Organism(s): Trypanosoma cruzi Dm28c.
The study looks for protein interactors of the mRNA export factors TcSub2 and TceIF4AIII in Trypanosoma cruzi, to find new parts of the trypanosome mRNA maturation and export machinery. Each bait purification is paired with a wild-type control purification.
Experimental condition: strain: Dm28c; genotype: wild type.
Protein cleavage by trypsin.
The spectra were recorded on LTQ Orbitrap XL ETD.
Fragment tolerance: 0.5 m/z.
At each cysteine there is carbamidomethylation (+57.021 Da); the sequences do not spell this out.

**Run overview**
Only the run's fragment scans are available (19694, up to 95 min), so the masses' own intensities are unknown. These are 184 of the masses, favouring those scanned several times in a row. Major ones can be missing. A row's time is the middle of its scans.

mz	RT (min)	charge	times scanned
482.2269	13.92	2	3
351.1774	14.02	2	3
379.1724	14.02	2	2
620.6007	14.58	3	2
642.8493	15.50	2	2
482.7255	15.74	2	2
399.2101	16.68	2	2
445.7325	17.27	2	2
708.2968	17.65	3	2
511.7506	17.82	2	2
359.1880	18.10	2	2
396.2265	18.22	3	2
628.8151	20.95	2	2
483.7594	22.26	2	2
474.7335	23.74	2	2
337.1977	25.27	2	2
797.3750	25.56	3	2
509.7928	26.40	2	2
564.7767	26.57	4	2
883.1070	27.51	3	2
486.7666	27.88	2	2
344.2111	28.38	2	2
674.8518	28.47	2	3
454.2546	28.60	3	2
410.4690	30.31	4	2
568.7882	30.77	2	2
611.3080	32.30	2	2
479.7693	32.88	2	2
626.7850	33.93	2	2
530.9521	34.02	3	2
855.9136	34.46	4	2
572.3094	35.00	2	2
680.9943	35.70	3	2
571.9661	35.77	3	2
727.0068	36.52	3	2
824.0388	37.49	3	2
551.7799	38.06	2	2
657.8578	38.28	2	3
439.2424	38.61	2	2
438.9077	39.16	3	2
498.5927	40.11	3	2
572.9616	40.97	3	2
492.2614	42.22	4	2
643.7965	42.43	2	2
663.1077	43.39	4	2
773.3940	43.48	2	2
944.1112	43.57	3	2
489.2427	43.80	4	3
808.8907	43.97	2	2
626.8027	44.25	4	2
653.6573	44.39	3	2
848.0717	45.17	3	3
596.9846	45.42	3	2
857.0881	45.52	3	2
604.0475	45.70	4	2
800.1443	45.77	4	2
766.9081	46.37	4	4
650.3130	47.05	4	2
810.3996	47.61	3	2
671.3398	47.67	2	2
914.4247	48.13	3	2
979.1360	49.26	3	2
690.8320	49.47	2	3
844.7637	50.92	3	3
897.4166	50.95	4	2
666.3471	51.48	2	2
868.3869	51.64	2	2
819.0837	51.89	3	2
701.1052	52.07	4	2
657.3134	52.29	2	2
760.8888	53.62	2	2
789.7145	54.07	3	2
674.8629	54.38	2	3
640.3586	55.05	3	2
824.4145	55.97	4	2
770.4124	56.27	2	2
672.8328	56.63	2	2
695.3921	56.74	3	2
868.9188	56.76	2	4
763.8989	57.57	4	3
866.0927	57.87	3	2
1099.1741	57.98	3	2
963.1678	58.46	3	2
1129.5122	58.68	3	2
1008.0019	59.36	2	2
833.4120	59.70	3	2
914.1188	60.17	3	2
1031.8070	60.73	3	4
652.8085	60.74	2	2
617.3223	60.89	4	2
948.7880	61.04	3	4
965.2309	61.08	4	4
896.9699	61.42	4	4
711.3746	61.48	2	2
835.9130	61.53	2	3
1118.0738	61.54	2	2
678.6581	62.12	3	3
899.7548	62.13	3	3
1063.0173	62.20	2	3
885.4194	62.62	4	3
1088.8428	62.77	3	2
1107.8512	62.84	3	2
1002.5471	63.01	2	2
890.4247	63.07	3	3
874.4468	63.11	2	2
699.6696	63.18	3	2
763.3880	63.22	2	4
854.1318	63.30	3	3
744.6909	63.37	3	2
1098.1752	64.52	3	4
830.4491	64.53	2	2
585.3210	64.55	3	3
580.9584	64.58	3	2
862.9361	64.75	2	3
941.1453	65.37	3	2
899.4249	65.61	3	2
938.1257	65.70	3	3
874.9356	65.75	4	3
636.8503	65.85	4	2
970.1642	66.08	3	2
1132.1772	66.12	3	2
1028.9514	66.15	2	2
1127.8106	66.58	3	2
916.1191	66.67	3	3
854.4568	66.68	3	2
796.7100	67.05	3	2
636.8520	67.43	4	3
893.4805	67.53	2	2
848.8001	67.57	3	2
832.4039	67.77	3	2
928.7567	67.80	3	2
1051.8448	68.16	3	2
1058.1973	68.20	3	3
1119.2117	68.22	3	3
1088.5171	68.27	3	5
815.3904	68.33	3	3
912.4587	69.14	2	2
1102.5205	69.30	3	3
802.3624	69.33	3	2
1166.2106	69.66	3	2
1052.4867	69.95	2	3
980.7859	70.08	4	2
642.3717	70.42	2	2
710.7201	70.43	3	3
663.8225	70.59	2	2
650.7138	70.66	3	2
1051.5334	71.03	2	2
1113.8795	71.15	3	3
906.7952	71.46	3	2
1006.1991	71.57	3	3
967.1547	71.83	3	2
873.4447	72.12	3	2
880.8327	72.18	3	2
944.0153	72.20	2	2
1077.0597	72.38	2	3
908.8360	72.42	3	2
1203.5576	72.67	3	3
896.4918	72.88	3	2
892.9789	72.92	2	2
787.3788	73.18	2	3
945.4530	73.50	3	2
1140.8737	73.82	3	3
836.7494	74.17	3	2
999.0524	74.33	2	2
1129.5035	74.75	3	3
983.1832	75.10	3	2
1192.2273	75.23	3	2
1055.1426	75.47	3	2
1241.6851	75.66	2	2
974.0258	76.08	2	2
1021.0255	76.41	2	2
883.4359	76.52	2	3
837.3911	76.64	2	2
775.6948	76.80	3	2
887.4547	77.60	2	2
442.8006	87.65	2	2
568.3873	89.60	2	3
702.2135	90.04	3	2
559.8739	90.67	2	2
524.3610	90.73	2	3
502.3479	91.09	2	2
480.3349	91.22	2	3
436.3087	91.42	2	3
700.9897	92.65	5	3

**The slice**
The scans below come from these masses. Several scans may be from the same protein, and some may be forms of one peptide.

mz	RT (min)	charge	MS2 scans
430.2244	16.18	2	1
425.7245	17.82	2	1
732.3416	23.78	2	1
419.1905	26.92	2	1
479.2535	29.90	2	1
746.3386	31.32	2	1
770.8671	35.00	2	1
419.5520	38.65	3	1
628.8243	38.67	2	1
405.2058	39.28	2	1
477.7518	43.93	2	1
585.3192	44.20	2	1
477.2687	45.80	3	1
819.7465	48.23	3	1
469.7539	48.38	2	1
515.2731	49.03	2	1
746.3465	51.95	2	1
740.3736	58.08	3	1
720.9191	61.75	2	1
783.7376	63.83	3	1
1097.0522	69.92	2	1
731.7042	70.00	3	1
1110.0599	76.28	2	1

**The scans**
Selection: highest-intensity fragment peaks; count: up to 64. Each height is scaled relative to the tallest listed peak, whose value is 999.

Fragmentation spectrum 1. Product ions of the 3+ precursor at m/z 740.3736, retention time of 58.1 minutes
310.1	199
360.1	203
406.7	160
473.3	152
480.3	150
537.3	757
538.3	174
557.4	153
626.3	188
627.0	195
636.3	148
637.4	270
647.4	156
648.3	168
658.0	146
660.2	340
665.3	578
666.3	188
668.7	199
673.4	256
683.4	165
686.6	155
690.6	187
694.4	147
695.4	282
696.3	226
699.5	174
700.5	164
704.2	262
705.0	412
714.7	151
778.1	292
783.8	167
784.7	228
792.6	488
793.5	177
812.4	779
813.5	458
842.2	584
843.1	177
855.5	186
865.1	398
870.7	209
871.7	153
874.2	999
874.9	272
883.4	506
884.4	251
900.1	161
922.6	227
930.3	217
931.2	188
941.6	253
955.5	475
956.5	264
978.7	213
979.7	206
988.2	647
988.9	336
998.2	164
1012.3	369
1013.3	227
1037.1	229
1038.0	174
What each peak is: 310.1 [y2+] | 360.1 [b3+] | 406.7 [y7++] | 473.3 [b4+] | 480.3 [y4+] | 537.3 [y5+] | 538.3 [y5+ 13C] | 557.4 [y10++] | 636.3 [b5+] | 648.3 [y6-NH3+] | 665.3 [y6+] | 666.3 [y6+ 13C] | 668.7 [b12++] | 695.4 [b13-H2O++] | 714.7 [y13++] | 778.1 [b14++] | 792.6 [y15++] | 812.4 [y7+] | 813.5 [y7+ 13C] | 842.2 [b15++] | 870.7 [b16++] | 874.2 [y16++] | 883.4 [y8+] | 884.4 [y8+ 13C] | 955.5 [b18++] | 988.2 [y18++] | 1037.1 [b19++]
ID: MLDIYVGKDATEAFQGGIYK (confidence 0.99)
From: Delta-9 desaturase (9des, G8FL60)

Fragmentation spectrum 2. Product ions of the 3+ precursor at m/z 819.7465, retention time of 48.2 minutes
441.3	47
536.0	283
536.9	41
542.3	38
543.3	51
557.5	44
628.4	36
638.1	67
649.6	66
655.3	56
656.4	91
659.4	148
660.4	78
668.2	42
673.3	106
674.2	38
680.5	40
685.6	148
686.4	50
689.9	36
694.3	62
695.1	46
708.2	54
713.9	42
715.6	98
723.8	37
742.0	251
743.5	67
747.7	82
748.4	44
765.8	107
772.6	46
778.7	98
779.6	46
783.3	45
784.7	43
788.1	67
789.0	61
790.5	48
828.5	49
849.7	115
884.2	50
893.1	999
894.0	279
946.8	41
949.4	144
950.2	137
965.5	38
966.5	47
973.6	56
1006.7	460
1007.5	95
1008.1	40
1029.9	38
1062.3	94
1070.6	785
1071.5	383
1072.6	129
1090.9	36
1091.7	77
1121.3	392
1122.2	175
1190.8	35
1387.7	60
What each peak is: 536.0 [y9++] | 542.3 [b5-H2O+] | 649.6 [y11++] | 655.3 [b6-H2O+] | 656.4 [b6-NH3+] | 659.4 [y5+] | 660.4 [y5+ 13C] | 673.3 [b6+] | 674.2 [b6+ 13C] | 685.6 [b13-H2O++] | 694.3 [b13++] | 713.9 [y12++] | 747.7 [y20+++] | 772.6 [y6+] | 778.7 [y13++] | 849.7 [y15++] | 893.1 [y16++] | 949.4 [y17++] | 973.6 [y8+] | 1006.7 [y18++] | 1070.6 [y9+] | 1071.5 [y9+ 13C] | 1121.3 [y20++] | 1387.7 [b13+]
ID: SETQNISAAEEKVPSNLPQWTK (confidence 0.99)
From: Delta-9 desaturase (9des, G8FL60)

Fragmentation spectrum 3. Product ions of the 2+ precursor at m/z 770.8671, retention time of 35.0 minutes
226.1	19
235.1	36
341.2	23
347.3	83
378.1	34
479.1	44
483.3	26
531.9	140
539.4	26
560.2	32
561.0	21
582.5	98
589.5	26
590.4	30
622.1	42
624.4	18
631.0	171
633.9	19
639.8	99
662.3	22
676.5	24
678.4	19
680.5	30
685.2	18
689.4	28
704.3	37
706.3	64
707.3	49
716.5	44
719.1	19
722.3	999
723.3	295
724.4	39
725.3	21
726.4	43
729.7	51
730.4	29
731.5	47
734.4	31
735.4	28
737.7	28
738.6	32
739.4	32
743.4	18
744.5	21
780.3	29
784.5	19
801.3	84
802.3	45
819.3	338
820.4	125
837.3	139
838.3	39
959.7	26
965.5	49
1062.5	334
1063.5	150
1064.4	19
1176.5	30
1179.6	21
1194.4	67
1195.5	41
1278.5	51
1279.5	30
What each peak is: 235.1 [a2+] | 347.3 [y3+] | 378.1 [b3+] | 479.1 [b4+] | 483.3 [y8++] | 531.9 [y9++] | 582.5 [y10++] | 631.0 [y11-H2O++] | 639.8 [y11++] | 689.4 [y12++] | 722.3 [y6+] | 723.3 [y6+ 13C] | 801.3 [b7-H2O+] | 819.3 [b7+] | 820.4 [b7+ 13C] | 837.3 [y7+] | 838.3 [y7+ 13C] | 965.5 [y8+] | 1062.5 [y9+] | 1063.5 [y9+ 13C] | 1176.5 [b10-H2O+] | 1194.4 [b10+] | 1195.5 [b10+ 13C] | 1278.5 [y11+] | 1279.5 [y11+ 13C]
ID: YVDTPKDPYDATR (confidence 0.99)
From: Delta-9 desaturase (9des, G8FL60)

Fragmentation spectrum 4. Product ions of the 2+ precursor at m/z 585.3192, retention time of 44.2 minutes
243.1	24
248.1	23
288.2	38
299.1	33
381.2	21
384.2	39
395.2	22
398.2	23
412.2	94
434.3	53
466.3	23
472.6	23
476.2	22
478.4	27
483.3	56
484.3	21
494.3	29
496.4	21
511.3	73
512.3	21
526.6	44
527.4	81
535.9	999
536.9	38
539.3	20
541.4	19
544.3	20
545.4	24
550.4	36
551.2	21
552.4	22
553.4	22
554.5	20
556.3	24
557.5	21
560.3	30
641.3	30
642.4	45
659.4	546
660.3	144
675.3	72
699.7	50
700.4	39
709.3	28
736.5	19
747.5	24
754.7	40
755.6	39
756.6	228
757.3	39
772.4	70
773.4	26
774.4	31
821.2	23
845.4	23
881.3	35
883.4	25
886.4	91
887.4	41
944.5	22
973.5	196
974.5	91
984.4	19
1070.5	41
Relative to scan 2, the neutral mass is about 1287.59 Da lighter. Shared peaks include that scan's y5+, y6+, y8+, y9+ and y9++.
What each peak is: 248.1 [y2+] | 381.2 [b4-NH3+] | 398.2 [b4+] | 434.3 [y3+] | 483.3 [a5+] | 494.3 [b5-NH3+] | 511.3 [b5+] | 512.3 [b5+ 13C] | 535.9 [y9++] | 544.3 [y4-H2O+] | 641.3 [y5-H2O+] | 659.4 [y5+] | 660.3 [y5+ 13C] | 736.5 [b7+] | 772.4 [y6+] | 773.4 [y6+ 13C] | 886.4 [y7+] | 887.4 [y7+ 13C] | 973.5 [y8+] | 974.5 [y8+ 13C] | 1070.5 [y9+]
ID: VPSNLPQWTK (confidence 0.99)
From: Delta-9 desaturase (9des, G8FL60)

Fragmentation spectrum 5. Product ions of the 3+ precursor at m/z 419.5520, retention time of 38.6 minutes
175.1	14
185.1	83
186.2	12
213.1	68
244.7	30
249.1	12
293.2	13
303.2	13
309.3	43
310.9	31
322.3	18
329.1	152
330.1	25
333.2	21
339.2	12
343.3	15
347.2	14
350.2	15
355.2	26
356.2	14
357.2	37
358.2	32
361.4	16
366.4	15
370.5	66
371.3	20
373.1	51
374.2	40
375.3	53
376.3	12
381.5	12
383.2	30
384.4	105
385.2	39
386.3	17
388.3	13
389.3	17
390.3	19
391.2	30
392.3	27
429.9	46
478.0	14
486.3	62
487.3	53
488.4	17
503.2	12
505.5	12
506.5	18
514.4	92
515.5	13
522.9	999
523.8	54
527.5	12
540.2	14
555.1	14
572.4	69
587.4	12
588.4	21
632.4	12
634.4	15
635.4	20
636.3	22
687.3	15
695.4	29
What each peak is: 185.1 [a2+] | 213.1 [b2+] | 429.9 [y8++] | 522.9 [y9++] | 572.4 [y10++] | 695.4 [y7+]
ID: IVWYEAHPGGK (confidence 0.95)
From: Delta-9 desaturase (9des, G8FL60)

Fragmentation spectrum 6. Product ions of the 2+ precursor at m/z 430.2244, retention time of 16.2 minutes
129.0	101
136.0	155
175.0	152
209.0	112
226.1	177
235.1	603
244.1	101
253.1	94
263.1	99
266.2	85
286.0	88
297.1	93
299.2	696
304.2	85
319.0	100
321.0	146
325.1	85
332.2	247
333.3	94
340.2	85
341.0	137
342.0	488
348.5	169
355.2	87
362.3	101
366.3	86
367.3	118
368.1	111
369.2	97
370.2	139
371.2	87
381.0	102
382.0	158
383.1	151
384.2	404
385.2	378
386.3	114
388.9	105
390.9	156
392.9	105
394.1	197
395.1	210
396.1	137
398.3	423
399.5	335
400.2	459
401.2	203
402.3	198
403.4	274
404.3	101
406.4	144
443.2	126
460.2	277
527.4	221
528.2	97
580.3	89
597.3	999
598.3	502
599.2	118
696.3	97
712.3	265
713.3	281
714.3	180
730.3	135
What each peak is: 235.1 [a2+] | 263.1 [b2+] | 299.2 [y5++] | 332.2 [y3+] | 400.2 [b3+] | 443.2 [y4-NH3+] | 460.2 [y4+] | 580.3 [y5-NH3+] | 597.3 [y5+] | 598.3 [y5+ 13C] | 696.3 [y6+ or b6-NH3+] | 713.3 [b6+]
ID: YVHQGQK (confidence 0.80); or none of these (confidence 0.20)
From: a variant or close relative of Delta-9 desaturase (9des, G8FL60), if the peptide is right

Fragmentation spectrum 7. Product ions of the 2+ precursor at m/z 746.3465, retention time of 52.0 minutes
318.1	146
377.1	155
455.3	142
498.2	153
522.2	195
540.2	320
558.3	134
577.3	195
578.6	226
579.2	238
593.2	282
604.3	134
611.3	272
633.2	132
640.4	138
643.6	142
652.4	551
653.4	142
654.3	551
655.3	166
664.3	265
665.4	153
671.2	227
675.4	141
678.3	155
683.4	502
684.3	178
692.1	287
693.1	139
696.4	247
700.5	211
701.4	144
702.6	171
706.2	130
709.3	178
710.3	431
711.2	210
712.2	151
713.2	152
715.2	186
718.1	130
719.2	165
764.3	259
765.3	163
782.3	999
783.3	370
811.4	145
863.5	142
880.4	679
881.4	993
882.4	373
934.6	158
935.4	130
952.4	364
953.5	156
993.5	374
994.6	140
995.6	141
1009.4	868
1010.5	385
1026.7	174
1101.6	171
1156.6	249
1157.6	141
What each peak is: 318.1 [b3-H2O+] | 377.1 [y3+] | 455.3 [a4+] | 522.2 [b5-H2O+ or y4-H2O+] | 540.2 [y4+ or b5+] | 593.2 [b6-H2O+] | 611.3 [b6+] | 652.4 [y11++] | 654.3 [y5+] | 655.3 [y5+ 13C] | 710.3 [b7+] | 711.2 [b7+ 13C] | 764.3 [y6-H2O+] | 765.3 [y6-H2O+ 13C] | 782.3 [y6+] | 783.3 [y6+ 13C] | 881.4 [y7+] | 882.4 [y7+ 13C] | 952.4 [y8+] | 953.5 [y8+ 13C] | 1009.4 [y9+] | 1010.5 [y9+ 13C] | 1156.6 [y10+] | 1157.6 [y10+ 13C]
ID: TSFFGAVQNYSDR (confidence 0.99)
From: Delta-9 desaturase (9des, G8FL60)

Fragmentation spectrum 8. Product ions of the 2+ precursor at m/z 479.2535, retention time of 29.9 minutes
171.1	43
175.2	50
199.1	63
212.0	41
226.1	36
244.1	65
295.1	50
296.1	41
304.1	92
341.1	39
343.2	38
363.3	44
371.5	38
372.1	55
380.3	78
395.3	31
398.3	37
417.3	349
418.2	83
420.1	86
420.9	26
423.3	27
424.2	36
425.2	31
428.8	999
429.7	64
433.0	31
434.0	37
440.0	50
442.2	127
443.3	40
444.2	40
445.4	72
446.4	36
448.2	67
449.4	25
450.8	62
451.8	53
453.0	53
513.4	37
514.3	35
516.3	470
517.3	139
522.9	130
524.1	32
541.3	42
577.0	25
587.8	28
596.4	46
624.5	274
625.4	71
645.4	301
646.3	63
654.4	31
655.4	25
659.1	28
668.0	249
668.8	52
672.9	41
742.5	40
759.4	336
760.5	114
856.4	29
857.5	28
What each peak is: 171.1 [a2+] | 175.2 [y1+] | 199.1 [b2+] | 295.1 [b3-H2O+] | 304.1 [y2+] | 417.3 [y3+] | 418.2 [y3+ 13C] | 424.2 [b4-H2O+] | 428.8 [y7++] | 442.2 [b4+] | 443.3 [b4+ 13C] | 516.3 [y4+] | 517.3 [y4+ 13C] | 541.3 [b5+] | 645.4 [y5+] | 646.3 [y5+ 13C] | 654.4 [b6+] | 759.4 [y6+] | 760.5 [y6+ 13C] | 856.4 [y7+]
ID: TPNEVIER (confidence 0.99)
From: Delta-9 desaturase (9des, G8FL60)

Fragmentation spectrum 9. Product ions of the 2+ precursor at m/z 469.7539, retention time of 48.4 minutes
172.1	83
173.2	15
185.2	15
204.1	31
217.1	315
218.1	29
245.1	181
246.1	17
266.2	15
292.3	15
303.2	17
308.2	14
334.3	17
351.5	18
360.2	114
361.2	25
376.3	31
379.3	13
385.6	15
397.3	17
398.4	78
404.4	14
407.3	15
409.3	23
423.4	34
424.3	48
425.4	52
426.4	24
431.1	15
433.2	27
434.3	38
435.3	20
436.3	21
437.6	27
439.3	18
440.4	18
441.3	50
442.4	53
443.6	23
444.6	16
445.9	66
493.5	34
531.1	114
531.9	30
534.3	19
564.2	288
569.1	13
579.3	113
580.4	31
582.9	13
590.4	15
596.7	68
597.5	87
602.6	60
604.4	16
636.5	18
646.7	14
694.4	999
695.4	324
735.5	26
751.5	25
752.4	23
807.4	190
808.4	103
What each peak is: 204.1 [y2+] | 217.1 [a2+] | 245.1 [b2+] | 360.2 [b3+] | 361.2 [b3+ 13C] | 579.3 [y5+] | 580.4 [y5+ 13C] | 694.4 [y6+] | 695.4 [y6+ 13C] | 735.5 [b6+] | 807.4 [y7+] | 808.4 [y7+ 13C]
ID: MLDIYVGK (confidence 0.95)
From: Delta-9 desaturase (9des, G8FL60)

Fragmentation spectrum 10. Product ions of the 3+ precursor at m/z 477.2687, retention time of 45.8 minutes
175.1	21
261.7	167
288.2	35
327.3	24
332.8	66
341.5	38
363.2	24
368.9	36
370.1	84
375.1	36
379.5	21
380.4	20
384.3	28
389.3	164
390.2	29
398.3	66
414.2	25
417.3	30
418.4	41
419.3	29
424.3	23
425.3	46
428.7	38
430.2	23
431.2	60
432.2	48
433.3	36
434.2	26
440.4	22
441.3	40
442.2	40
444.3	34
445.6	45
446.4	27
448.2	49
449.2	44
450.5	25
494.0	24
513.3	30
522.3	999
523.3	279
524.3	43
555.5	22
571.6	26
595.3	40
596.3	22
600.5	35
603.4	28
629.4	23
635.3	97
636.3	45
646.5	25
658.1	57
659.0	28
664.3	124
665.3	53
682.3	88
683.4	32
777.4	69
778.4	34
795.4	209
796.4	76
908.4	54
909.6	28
What each peak is: 175.1 [y1+] | 261.7 [y4++] | 288.2 [y2+] | 389.3 [b8-H2O++] | 418.4 [y7++] | 425.3 [y3+] | 448.2 [b5-H2O+] | 522.3 [y4+] | 523.3 [y4+ 13C] | 595.3 [b6+] | 603.4 [y11++] | 635.3 [y5+] | 636.3 [y5+ 13C] | 664.3 [b7-H2O+] | 665.3 [b7-H2O+ 13C] | 682.3 [b7+] | 683.4 [b7+ 13C] | 795.4 [b8+] | 796.4 [b8+ 13C] | 908.4 [b9+] | 909.6 [b9+ 13C]
ID: HSLGAESLIPHLR (confidence 0.99)
From: Delta-9 desaturase (9des, G8FL60)

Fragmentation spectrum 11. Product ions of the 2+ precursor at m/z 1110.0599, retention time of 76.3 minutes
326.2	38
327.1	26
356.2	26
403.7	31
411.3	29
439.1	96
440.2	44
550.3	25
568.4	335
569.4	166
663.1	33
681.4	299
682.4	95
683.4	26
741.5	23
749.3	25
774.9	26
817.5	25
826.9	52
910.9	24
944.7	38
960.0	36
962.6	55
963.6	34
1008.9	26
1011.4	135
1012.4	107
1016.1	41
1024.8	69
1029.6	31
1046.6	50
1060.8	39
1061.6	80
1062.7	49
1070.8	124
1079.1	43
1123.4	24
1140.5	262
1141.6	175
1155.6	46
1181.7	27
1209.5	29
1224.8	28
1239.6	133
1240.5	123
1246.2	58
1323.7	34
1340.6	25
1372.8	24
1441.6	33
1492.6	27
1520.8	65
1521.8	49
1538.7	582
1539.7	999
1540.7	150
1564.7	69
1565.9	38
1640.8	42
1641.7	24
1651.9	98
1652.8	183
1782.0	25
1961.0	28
What each peak is: 326.2 [b3+] | 411.3 [a4+] | 439.1 [b4+] | 550.3 [b5-H2O+] | 568.4 [b5+] | 569.4 [b5+ 13C] | 681.4 [b6+] | 682.4 [b6+ 13C] | 962.6 [b9-H2O+] | 963.6 [b9-H2O+ 13C] | 1011.4 [y8+] | 1012.4 [y8+ 13C] | 1061.6 [b10-H2O+] | 1062.7 [b10-H2O+ 13C] | 1140.5 [y9+] | 1141.6 [y9+ 13C] | 1239.6 [y10+] | 1240.5 [y10+ 13C] | 1323.7 [y11-NH3+] | 1340.6 [y11+] | 1441.6 [y12+] | 1520.8 [y13-H2O+] | 1538.7 [y13+] | 1640.8 [b14-H2O+] | 1641.7 [b14-H2O+ 13C] | 1651.9 [y14+]
ID: (+26.02)-LGELELPTTVEYTWEDVAK (confidence 0.75); or none of these (confidence 0.25)
From: Delta-9 desaturase (9des, G8FL60), if the peptide is right

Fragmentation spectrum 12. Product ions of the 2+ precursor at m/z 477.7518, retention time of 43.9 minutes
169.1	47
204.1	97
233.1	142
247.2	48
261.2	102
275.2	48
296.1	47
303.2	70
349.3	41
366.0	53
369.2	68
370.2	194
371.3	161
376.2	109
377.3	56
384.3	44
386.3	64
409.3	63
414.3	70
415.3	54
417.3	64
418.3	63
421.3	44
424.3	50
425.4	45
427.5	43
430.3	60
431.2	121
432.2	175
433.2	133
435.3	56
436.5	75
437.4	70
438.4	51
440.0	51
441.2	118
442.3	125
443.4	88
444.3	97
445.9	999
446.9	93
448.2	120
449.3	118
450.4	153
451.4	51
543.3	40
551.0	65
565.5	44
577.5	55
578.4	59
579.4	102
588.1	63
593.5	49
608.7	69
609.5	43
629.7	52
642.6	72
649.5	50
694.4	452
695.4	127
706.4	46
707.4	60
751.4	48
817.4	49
Against scan 9, the neutral mass is about 16.00 Da heavier. The peaks in common include that scan's y2+, y5+ and y6+. Shifted by that mass: scan 9's b2+ to 261.2, b3+ to 376.2, b6+ to 751.4.
What each peak is: 204.1 [y2+] | 233.1 [a2+] | 261.2 [b2+] | 303.2 [y3+] | 376.2 [b3+] | 579.4 [y5+] | 694.4 [y6+] | 695.4 [y6+ 13C] | 751.4 [b6+]
ID: M(+15.99)LDIYVGK (confidence 0.90)
From: Delta-9 desaturase (9des, G8FL60)

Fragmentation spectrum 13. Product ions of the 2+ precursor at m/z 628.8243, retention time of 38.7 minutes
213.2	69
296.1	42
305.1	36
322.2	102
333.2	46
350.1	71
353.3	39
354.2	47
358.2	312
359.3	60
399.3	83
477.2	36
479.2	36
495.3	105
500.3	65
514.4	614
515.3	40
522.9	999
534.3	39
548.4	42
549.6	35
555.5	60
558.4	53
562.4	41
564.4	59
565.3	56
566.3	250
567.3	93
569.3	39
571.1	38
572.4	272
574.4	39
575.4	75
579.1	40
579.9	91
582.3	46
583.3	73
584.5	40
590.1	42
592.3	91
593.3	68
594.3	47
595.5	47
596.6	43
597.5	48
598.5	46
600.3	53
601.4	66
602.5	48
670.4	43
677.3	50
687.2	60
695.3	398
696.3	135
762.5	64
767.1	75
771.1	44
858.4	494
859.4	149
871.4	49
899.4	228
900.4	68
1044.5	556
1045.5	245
The same neutral mass as scan 5, in a different charge state and at about the same time. Shared peaks include scan 5's b2+, y7+, y9++ and y10++.
What each peak is: 213.2 [b2+] | 358.2 [y4+] | 359.3 [y4+ 13C] | 399.3 [b3+] | 477.2 [y5-H2O+] | 495.3 [y5+] | 522.9 [y9++] | 534.3 [a4+] | 562.4 [b4+] | 566.3 [y6+] | 567.3 [y6+ 13C] | 572.4 [y10++] | 677.3 [y7-H2O+] | 695.3 [y7+] | 696.3 [y7+ 13C] | 762.5 [b6+] | 858.4 [y8+] | 859.4 [y8+ 13C] | 871.4 [a7+] | 899.4 [b7+] | 900.4 [b7+ 13C] | 1044.5 [y9+] | 1045.5 [y9+ 13C]
ID: IVWYEAHPGGK (confidence 0.99)
From: Delta-9 desaturase (9des, G8FL60)

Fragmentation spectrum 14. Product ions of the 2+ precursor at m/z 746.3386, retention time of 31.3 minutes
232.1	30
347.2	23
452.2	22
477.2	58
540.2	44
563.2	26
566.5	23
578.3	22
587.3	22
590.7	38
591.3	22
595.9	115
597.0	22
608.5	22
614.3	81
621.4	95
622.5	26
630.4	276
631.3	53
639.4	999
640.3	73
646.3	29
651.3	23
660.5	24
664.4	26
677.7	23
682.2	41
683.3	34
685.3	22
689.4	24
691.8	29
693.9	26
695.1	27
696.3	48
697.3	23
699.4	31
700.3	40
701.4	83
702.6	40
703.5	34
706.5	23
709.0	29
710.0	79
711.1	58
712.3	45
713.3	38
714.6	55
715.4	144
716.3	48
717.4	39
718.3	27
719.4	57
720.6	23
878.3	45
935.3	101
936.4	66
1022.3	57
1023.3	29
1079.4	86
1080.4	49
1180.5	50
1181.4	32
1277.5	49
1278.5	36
What each peak is: 452.2 [b5-H2O+] | 477.2 [y4+] | 614.3 [y5+ or b7+] | 630.4 [y12-H2O++] | 639.4 [y12++] | 715.4 [y6+] | 716.3 [y6+ 13C] | 935.3 [y8+] | 936.4 [y8+ 13C] | 1022.3 [y9+] | 1023.3 [y9+ 13C] | 1079.4 [y10+] | 1080.4 [y10+ 13C] | 1180.5 [y11+] | 1181.4 [y11+ 13C] | 1277.5 [y12+] | 1278.5 [y12+ 13C]
ID: (+27.99)-SVPTGSGYTHSNEK (confidence 0.50); or S(+27.99)VPTGSGYTHSNEK (confidence 0.35); or none of these (confidence 0.15)
From: Delta-9 desaturase (9des, G8FL60)

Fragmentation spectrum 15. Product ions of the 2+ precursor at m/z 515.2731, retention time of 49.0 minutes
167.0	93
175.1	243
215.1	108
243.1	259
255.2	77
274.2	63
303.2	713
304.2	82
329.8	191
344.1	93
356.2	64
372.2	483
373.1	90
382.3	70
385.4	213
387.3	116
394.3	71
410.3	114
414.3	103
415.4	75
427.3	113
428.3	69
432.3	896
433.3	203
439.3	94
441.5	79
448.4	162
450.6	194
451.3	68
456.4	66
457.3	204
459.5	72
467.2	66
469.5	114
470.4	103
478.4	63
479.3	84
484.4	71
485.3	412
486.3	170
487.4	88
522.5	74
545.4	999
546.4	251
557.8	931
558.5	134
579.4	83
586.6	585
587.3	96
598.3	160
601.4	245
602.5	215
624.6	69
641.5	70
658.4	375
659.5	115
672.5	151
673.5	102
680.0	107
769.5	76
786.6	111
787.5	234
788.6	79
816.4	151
What each peak is: 175.1 [y1+] | 215.1 [a2+] | 243.1 [b2+] | 303.2 [y2+] | 329.8 [y5++] | 344.1 [a3+] | 372.2 [b3+] | 373.1 [b3+ 13C] | 394.3 [y6++] | 414.3 [y3-H2O+] | 432.3 [y3+] | 433.3 [y3+ 13C] | 457.3 [a4+] | 467.2 [b4-H2O+] | 485.3 [b4+] | 486.3 [b4+ 13C] | 545.4 [y4+] | 546.4 [y4+ 13C] | 598.3 [b5+] | 641.5 [y5-NH3+] | 658.4 [y5+] | 659.5 [y5+ 13C] | 769.5 [y6-H2O+] | 787.5 [y6+] | 788.6 [y6+ 13C]
ID: (-17.03)-QMELLEKR (confidence 0.99)
From: Delta-9 desaturase (9des, G8FL60)

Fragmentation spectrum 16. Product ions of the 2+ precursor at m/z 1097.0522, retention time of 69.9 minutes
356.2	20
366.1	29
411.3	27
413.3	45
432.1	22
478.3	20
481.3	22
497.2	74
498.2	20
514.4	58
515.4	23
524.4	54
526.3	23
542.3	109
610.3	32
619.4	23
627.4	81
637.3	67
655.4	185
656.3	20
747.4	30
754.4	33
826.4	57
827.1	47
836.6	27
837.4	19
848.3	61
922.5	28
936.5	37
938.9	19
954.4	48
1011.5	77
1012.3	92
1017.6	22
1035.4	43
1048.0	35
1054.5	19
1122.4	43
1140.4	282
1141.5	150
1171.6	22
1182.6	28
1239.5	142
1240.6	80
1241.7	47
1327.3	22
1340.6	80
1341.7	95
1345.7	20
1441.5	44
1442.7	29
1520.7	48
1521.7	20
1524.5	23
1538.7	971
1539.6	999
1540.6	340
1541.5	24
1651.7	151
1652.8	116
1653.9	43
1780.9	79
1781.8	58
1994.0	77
What each peak is: 413.3 [b4+] | 432.1 [y4+] | 514.4 [a5+] | 524.4 [b5-H2O+] | 542.3 [b5+] | 627.4 [a6+] | 637.3 [b6-H2O+] | 655.4 [b6+] | 656.3 [b6+ 13C] | 747.4 [y6+] | 826.4 [y14++] | 848.3 [y7+] | 936.5 [b9-H2O+] | 954.4 [b9+] | 1011.5 [y8+] | 1012.3 [y17++] | 1035.4 [b10-H2O+] | 1122.4 [y9-H2O+] | 1140.4 [y9+] | 1141.5 [y9+ 13C] | 1182.6 [b11+] | 1239.5 [y10+] | 1240.6 [y10+ 13C] | 1340.6 [y11+] | 1345.7 [b12+] | 1441.5 [y12+] | 1442.7 [y12+ 13C] | 1520.7 [y13-H2O+] | 1538.7 [y13+] | 1539.6 [y13+ 13C] | 1651.7 [y14+] | 1652.8 [y14+ 13C] | 1780.9 [y15+] | 1781.8 [y15+ 13C]
ID: LGELELPTTVEYTWEDVAK (confidence 0.99)
From: Delta-9 desaturase (9des, G8FL60)

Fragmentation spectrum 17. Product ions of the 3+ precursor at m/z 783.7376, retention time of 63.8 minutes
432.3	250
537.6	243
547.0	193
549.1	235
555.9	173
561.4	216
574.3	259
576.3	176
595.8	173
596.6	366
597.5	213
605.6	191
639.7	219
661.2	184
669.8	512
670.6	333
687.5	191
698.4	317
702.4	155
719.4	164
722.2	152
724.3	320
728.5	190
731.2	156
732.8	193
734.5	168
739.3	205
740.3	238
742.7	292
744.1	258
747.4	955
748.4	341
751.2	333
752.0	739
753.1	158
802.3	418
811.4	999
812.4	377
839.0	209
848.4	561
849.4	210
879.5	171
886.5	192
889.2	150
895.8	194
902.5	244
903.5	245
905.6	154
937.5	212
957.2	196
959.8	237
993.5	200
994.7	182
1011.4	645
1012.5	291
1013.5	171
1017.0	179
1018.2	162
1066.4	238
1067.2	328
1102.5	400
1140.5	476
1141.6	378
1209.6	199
Compared with scan 16, this peptide measures about 156.10 Da heavier. Shared peaks include that scan's y4+, y6+, y7+, y8+ and y9+. Shifted by that mass: that scan's b5+ to 698.4 (b6+ here), b6+ to 811.4 (b7+ here).
What each peak is: 432.3 [y4+] | 555.9 [b10++] | 605.6 [b11++] | 669.8 [b12++] | 698.4 [b6+] | 747.4 [y6+] | 748.4 [y6+ 13C] | 751.2 [b13++] | 802.3 [b14++] | 811.4 [b7+] | 812.4 [b7+ 13C] | 848.4 [y7+] | 849.4 [y7+ 13C] | 959.8 [b16++] | 1011.4 [y8+] | 1012.5 [y8+ 13C] | 1017.0 [b17++] | 1102.5 [b19++] | 1140.5 [y9+] | 1141.6 [y9+ 13C] | 1209.6 [b11+]
ID: RLGELELPTTVEYTWEDVAK (confidence 0.99)
From: Delta-9 desaturase (9des, G8FL60)

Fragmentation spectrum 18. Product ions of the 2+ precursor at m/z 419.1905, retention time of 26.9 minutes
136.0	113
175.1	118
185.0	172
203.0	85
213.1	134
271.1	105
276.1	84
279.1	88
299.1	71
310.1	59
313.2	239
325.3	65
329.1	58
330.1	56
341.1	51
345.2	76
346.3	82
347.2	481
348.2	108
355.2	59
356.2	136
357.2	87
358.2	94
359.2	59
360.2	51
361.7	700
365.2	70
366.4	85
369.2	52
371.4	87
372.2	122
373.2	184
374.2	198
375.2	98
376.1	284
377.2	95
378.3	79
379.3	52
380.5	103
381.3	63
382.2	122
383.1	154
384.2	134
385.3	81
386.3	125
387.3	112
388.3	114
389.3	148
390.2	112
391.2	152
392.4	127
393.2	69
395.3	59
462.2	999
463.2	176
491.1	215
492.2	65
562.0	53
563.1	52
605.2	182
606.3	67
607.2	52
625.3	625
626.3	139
What each peak is: 136.0 [Imm-Y] | 175.1 [y1+] | 185.0 [a2+] | 213.1 [b2+] | 276.1 [y2+] | 313.2 [y5++] | 329.1 [y3-H2O+] | 347.2 [y3+] | 358.2 [b3-H2O+] | 361.7 [y6++] | 376.1 [b3+] | 377.2 [b3+ 13C] | 462.2 [y4+] | 463.2 [y4+ 13C] | 491.1 [b4+] | 492.2 [b4+ 13C] | 562.0 [b5+] | 625.3 [y5+] | 626.3 [y5+ 13C]
ID: DPYDATR (confidence 0.90)
From: Delta-9 desaturase (9des, G8FL60)

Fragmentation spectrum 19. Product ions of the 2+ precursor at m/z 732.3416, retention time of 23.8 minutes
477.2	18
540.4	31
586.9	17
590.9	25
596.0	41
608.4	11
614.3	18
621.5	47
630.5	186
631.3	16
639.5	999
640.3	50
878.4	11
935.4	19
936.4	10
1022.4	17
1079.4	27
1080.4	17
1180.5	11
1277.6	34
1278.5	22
What each peak is: 477.2 [y4+] | 540.4 [y10++] | 590.9 [y11++] | 614.3 [y5+] | 630.5 [y12-H2O++] | 639.5 [y12++] | 1079.4 [y10+] | 1080.4 [y10+ 13C] | 1277.6 [y12+] | 1278.5 [y12+ 13C]
ID: SVPTGSGYTHSNEK (confidence 0.99)
From: Delta-9 desaturase (9des, G8FL60)

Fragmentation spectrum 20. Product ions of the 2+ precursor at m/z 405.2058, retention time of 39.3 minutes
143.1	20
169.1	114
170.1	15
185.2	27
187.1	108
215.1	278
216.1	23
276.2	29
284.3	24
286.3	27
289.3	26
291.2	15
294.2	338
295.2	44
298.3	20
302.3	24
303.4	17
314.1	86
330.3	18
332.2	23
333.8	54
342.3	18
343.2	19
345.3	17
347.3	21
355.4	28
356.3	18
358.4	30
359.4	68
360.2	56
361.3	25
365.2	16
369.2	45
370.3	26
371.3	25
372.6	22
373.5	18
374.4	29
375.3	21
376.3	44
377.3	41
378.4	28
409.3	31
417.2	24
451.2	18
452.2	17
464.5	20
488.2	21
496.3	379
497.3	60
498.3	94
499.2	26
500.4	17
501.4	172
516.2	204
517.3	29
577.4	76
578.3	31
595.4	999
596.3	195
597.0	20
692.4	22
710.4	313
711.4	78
What each peak is: 187.1 [a2+] | 215.1 [b2+] | 276.2 [y2-H2O+] | 286.3 [a3+] | 294.2 [y2+] | 314.1 [b3+] | 409.3 [y3+] | 496.3 [y4+] | 497.3 [y4+ 13C] | 498.3 [b5-H2O+] | 499.2 [b5-H2O+ 13C] | 516.2 [b5+] | 517.3 [b5+ 13C] | 577.4 [y5-H2O+] | 595.4 [y5+] | 596.3 [y5+ 13C] | 692.4 [y6-H2O+] | 710.4 [y6+] | 711.4 [y6+ 13C]
ID: VDVSDFK (confidence 0.99)
From: Delta-9 desaturase (9des, G8FL60)

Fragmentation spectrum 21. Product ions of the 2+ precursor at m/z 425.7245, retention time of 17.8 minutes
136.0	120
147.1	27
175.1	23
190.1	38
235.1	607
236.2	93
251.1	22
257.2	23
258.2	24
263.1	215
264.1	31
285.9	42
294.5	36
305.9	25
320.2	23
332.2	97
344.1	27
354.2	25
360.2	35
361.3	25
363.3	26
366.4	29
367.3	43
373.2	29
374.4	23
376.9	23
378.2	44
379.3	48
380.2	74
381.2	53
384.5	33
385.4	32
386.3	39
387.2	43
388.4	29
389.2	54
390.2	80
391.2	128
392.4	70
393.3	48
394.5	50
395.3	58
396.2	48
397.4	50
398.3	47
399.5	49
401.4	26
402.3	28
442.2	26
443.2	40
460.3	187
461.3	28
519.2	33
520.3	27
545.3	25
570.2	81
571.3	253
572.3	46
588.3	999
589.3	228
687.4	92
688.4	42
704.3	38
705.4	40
What each peak is: 147.1 [y1+] | 235.1 [a2+] | 257.2 [y2-H2O+] | 263.1 [b2+] | 332.2 [y3+] | 363.3 [a3+] | 373.2 [b3-H2O+] | 391.2 [b3+] | 443.2 [y4-NH3+] | 460.3 [y4+] | 461.3 [y4+ 13C] | 519.2 [b4+] | 571.3 [y5-NH3+] | 572.3 [y5-NH3+ 13C] | 588.3 [y5+] | 589.3 [y5+ 13C] | 687.4 [y6+] | 688.4 [y6+ 13C] | 704.3 [b6+]
ID: YVQQGQK (confidence 0.99)
From: Delta-9 desaturase (9des, G8FL60)

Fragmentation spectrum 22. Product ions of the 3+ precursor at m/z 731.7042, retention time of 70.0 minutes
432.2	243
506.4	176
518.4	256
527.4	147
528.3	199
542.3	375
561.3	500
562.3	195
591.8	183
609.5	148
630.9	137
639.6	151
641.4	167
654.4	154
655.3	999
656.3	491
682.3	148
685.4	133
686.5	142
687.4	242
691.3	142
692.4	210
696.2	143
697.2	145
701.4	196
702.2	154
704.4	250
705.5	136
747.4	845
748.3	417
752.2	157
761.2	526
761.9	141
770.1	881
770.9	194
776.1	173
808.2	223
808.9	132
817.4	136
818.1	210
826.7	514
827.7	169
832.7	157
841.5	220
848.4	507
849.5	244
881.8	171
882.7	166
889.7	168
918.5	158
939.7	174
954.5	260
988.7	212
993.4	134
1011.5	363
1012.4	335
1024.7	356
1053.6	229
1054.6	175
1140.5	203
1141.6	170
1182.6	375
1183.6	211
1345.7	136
The same neutral mass as scan 16, in a different charge state and at about the same time. Shared peaks include scan 16's b11+, b12+, y4+, y6+, y7+, y8+, y9+ and y14++.
What each peak is: 432.2 [y4+] | 506.4 [y8++] | 518.4 [b10-H2O++] | 527.4 [b10++] | 542.3 [b5+] | 561.3 [y5+] | 562.3 [y5+ 13C] | 591.8 [b11++] | 655.3 [b6+] | 656.3 [b6+ 13C] | 747.4 [y6+] | 748.3 [y6+ 13C] | 770.1 [y13++] | 817.4 [b14++ or y14-H2O++] | 826.7 [y14++] | 848.4 [y7+] | 849.5 [y7+ 13C] | 954.5 [b9+] | 988.7 [b17++] | 993.4 [y8-H2O+] | 1011.5 [y8+] | 1053.6 [b10+] | 1054.6 [b10+ 13C] | 1140.5 [y9+] | 1141.6 [y9+ 13C] | 1182.6 [b11+] | 1183.6 [b11+ 13C] | 1345.7 [b12+]
ID: LGELELPTTVEYTWEDVAK (confidence 0.99)
From: Delta-9 desaturase (9des, G8FL60)

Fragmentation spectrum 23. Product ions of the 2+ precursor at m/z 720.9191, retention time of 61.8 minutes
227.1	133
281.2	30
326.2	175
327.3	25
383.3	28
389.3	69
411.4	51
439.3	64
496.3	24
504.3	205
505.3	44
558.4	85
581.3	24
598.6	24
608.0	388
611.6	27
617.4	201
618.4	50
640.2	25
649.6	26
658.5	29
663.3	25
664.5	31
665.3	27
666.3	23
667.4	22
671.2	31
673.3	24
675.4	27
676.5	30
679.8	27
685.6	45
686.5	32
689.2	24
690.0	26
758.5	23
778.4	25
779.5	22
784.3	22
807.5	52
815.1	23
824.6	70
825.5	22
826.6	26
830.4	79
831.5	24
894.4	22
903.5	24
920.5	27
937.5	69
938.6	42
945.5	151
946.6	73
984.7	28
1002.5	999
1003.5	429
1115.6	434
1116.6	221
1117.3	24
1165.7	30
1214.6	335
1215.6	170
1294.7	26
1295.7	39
What each peak is: 227.1 [b2+] | 326.2 [b3+] | 389.3 [y3+] | 411.4 [a4+] | 439.3 [b4+] | 496.3 [b5+] | 504.3 [y4+] | 505.3 [y4+ 13C] | 558.4 [y10++] | 608.0 [y11++] | 617.4 [y5+] | 618.4 [y5+ 13C] | 664.5 [y12++] | 807.5 [b8-NH3+] | 824.6 [b8+] | 825.5 [b8+ 13C] | 830.4 [y7+] | 831.5 [y7+ 13C] | 920.5 [b9-NH3+] | 937.5 [b9+] | 938.6 [b9+ 13C] | 945.5 [y8+] | 946.6 [y8+ 13C] | 1002.5 [y9+] | 1003.5 [y9+ 13C] | 1115.6 [y10+] | 1116.6 [y10+ 13C] | 1165.7 [b11+] | 1214.6 [y11+] | 1215.6 [y11+ 13C] | 1294.7 [b12+]
ID: LIVIGDNVIDLEK (confidence 0.99)
From: Delta-9 desaturase (9des, G8FL60)

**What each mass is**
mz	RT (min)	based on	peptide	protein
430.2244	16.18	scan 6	YVHQGQK (uncertain)	a variant or close relative of 9des, if the peptide is right
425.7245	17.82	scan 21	YVQQGQK	9des
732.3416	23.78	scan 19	SVPTGSGYTHSNEK	9des
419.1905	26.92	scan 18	DPYDATR	9des
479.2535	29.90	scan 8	TPNEVIER	9des
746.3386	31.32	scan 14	(+27.99)-SVPTGSGYTHSNEK (site uncertain)	9des
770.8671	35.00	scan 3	YVDTPKDPYDATR	9des
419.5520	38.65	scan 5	IVWYEAHPGGK	9des
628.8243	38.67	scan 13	IVWYEAHPGGK	9des
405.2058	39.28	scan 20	VDVSDFK	9des
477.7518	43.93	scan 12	M(+15.99)LDIYVGK	9des
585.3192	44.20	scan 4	VPSNLPQWTK	9des
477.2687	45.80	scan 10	HSLGAESLIPHLR	9des
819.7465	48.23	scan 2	SETQNISAAEEKVPSNLPQWTK	9des
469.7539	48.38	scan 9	MLDIYVGK	9des
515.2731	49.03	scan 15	(-17.03)-QMELLEKR	9des
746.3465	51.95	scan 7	TSFFGAVQNYSDR	9des
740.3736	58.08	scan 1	MLDIYVGKDATEAFQGGIYK	9des
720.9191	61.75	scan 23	LIVIGDNVIDLEK	9des
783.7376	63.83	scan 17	RLGELELPTTVEYTWEDVAK	9des
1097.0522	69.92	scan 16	LGELELPTTVEYTWEDVAK	9des
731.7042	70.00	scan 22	LGELELPTTVEYTWEDVAK	9des
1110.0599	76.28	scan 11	(+26.02)-LGELELPTTVEYTWEDVAK (uncertain)	9des, if the peptide is right

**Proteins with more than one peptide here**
- Scans 1, 2, 3, 4, 5, 7, 8, 9, 10, 12, 13, 14, 15, 16, 17, 18, 19, 20, 21, 22 and 23: 17 peptides of Delta-9 desaturase (9des, G8FL60). These scans cover residues 7-28, 126-138, 160-166, 229-241, 301-308, 321-392 and 394-426 of its 433 residues. Scans 6 and 11 may belong here too.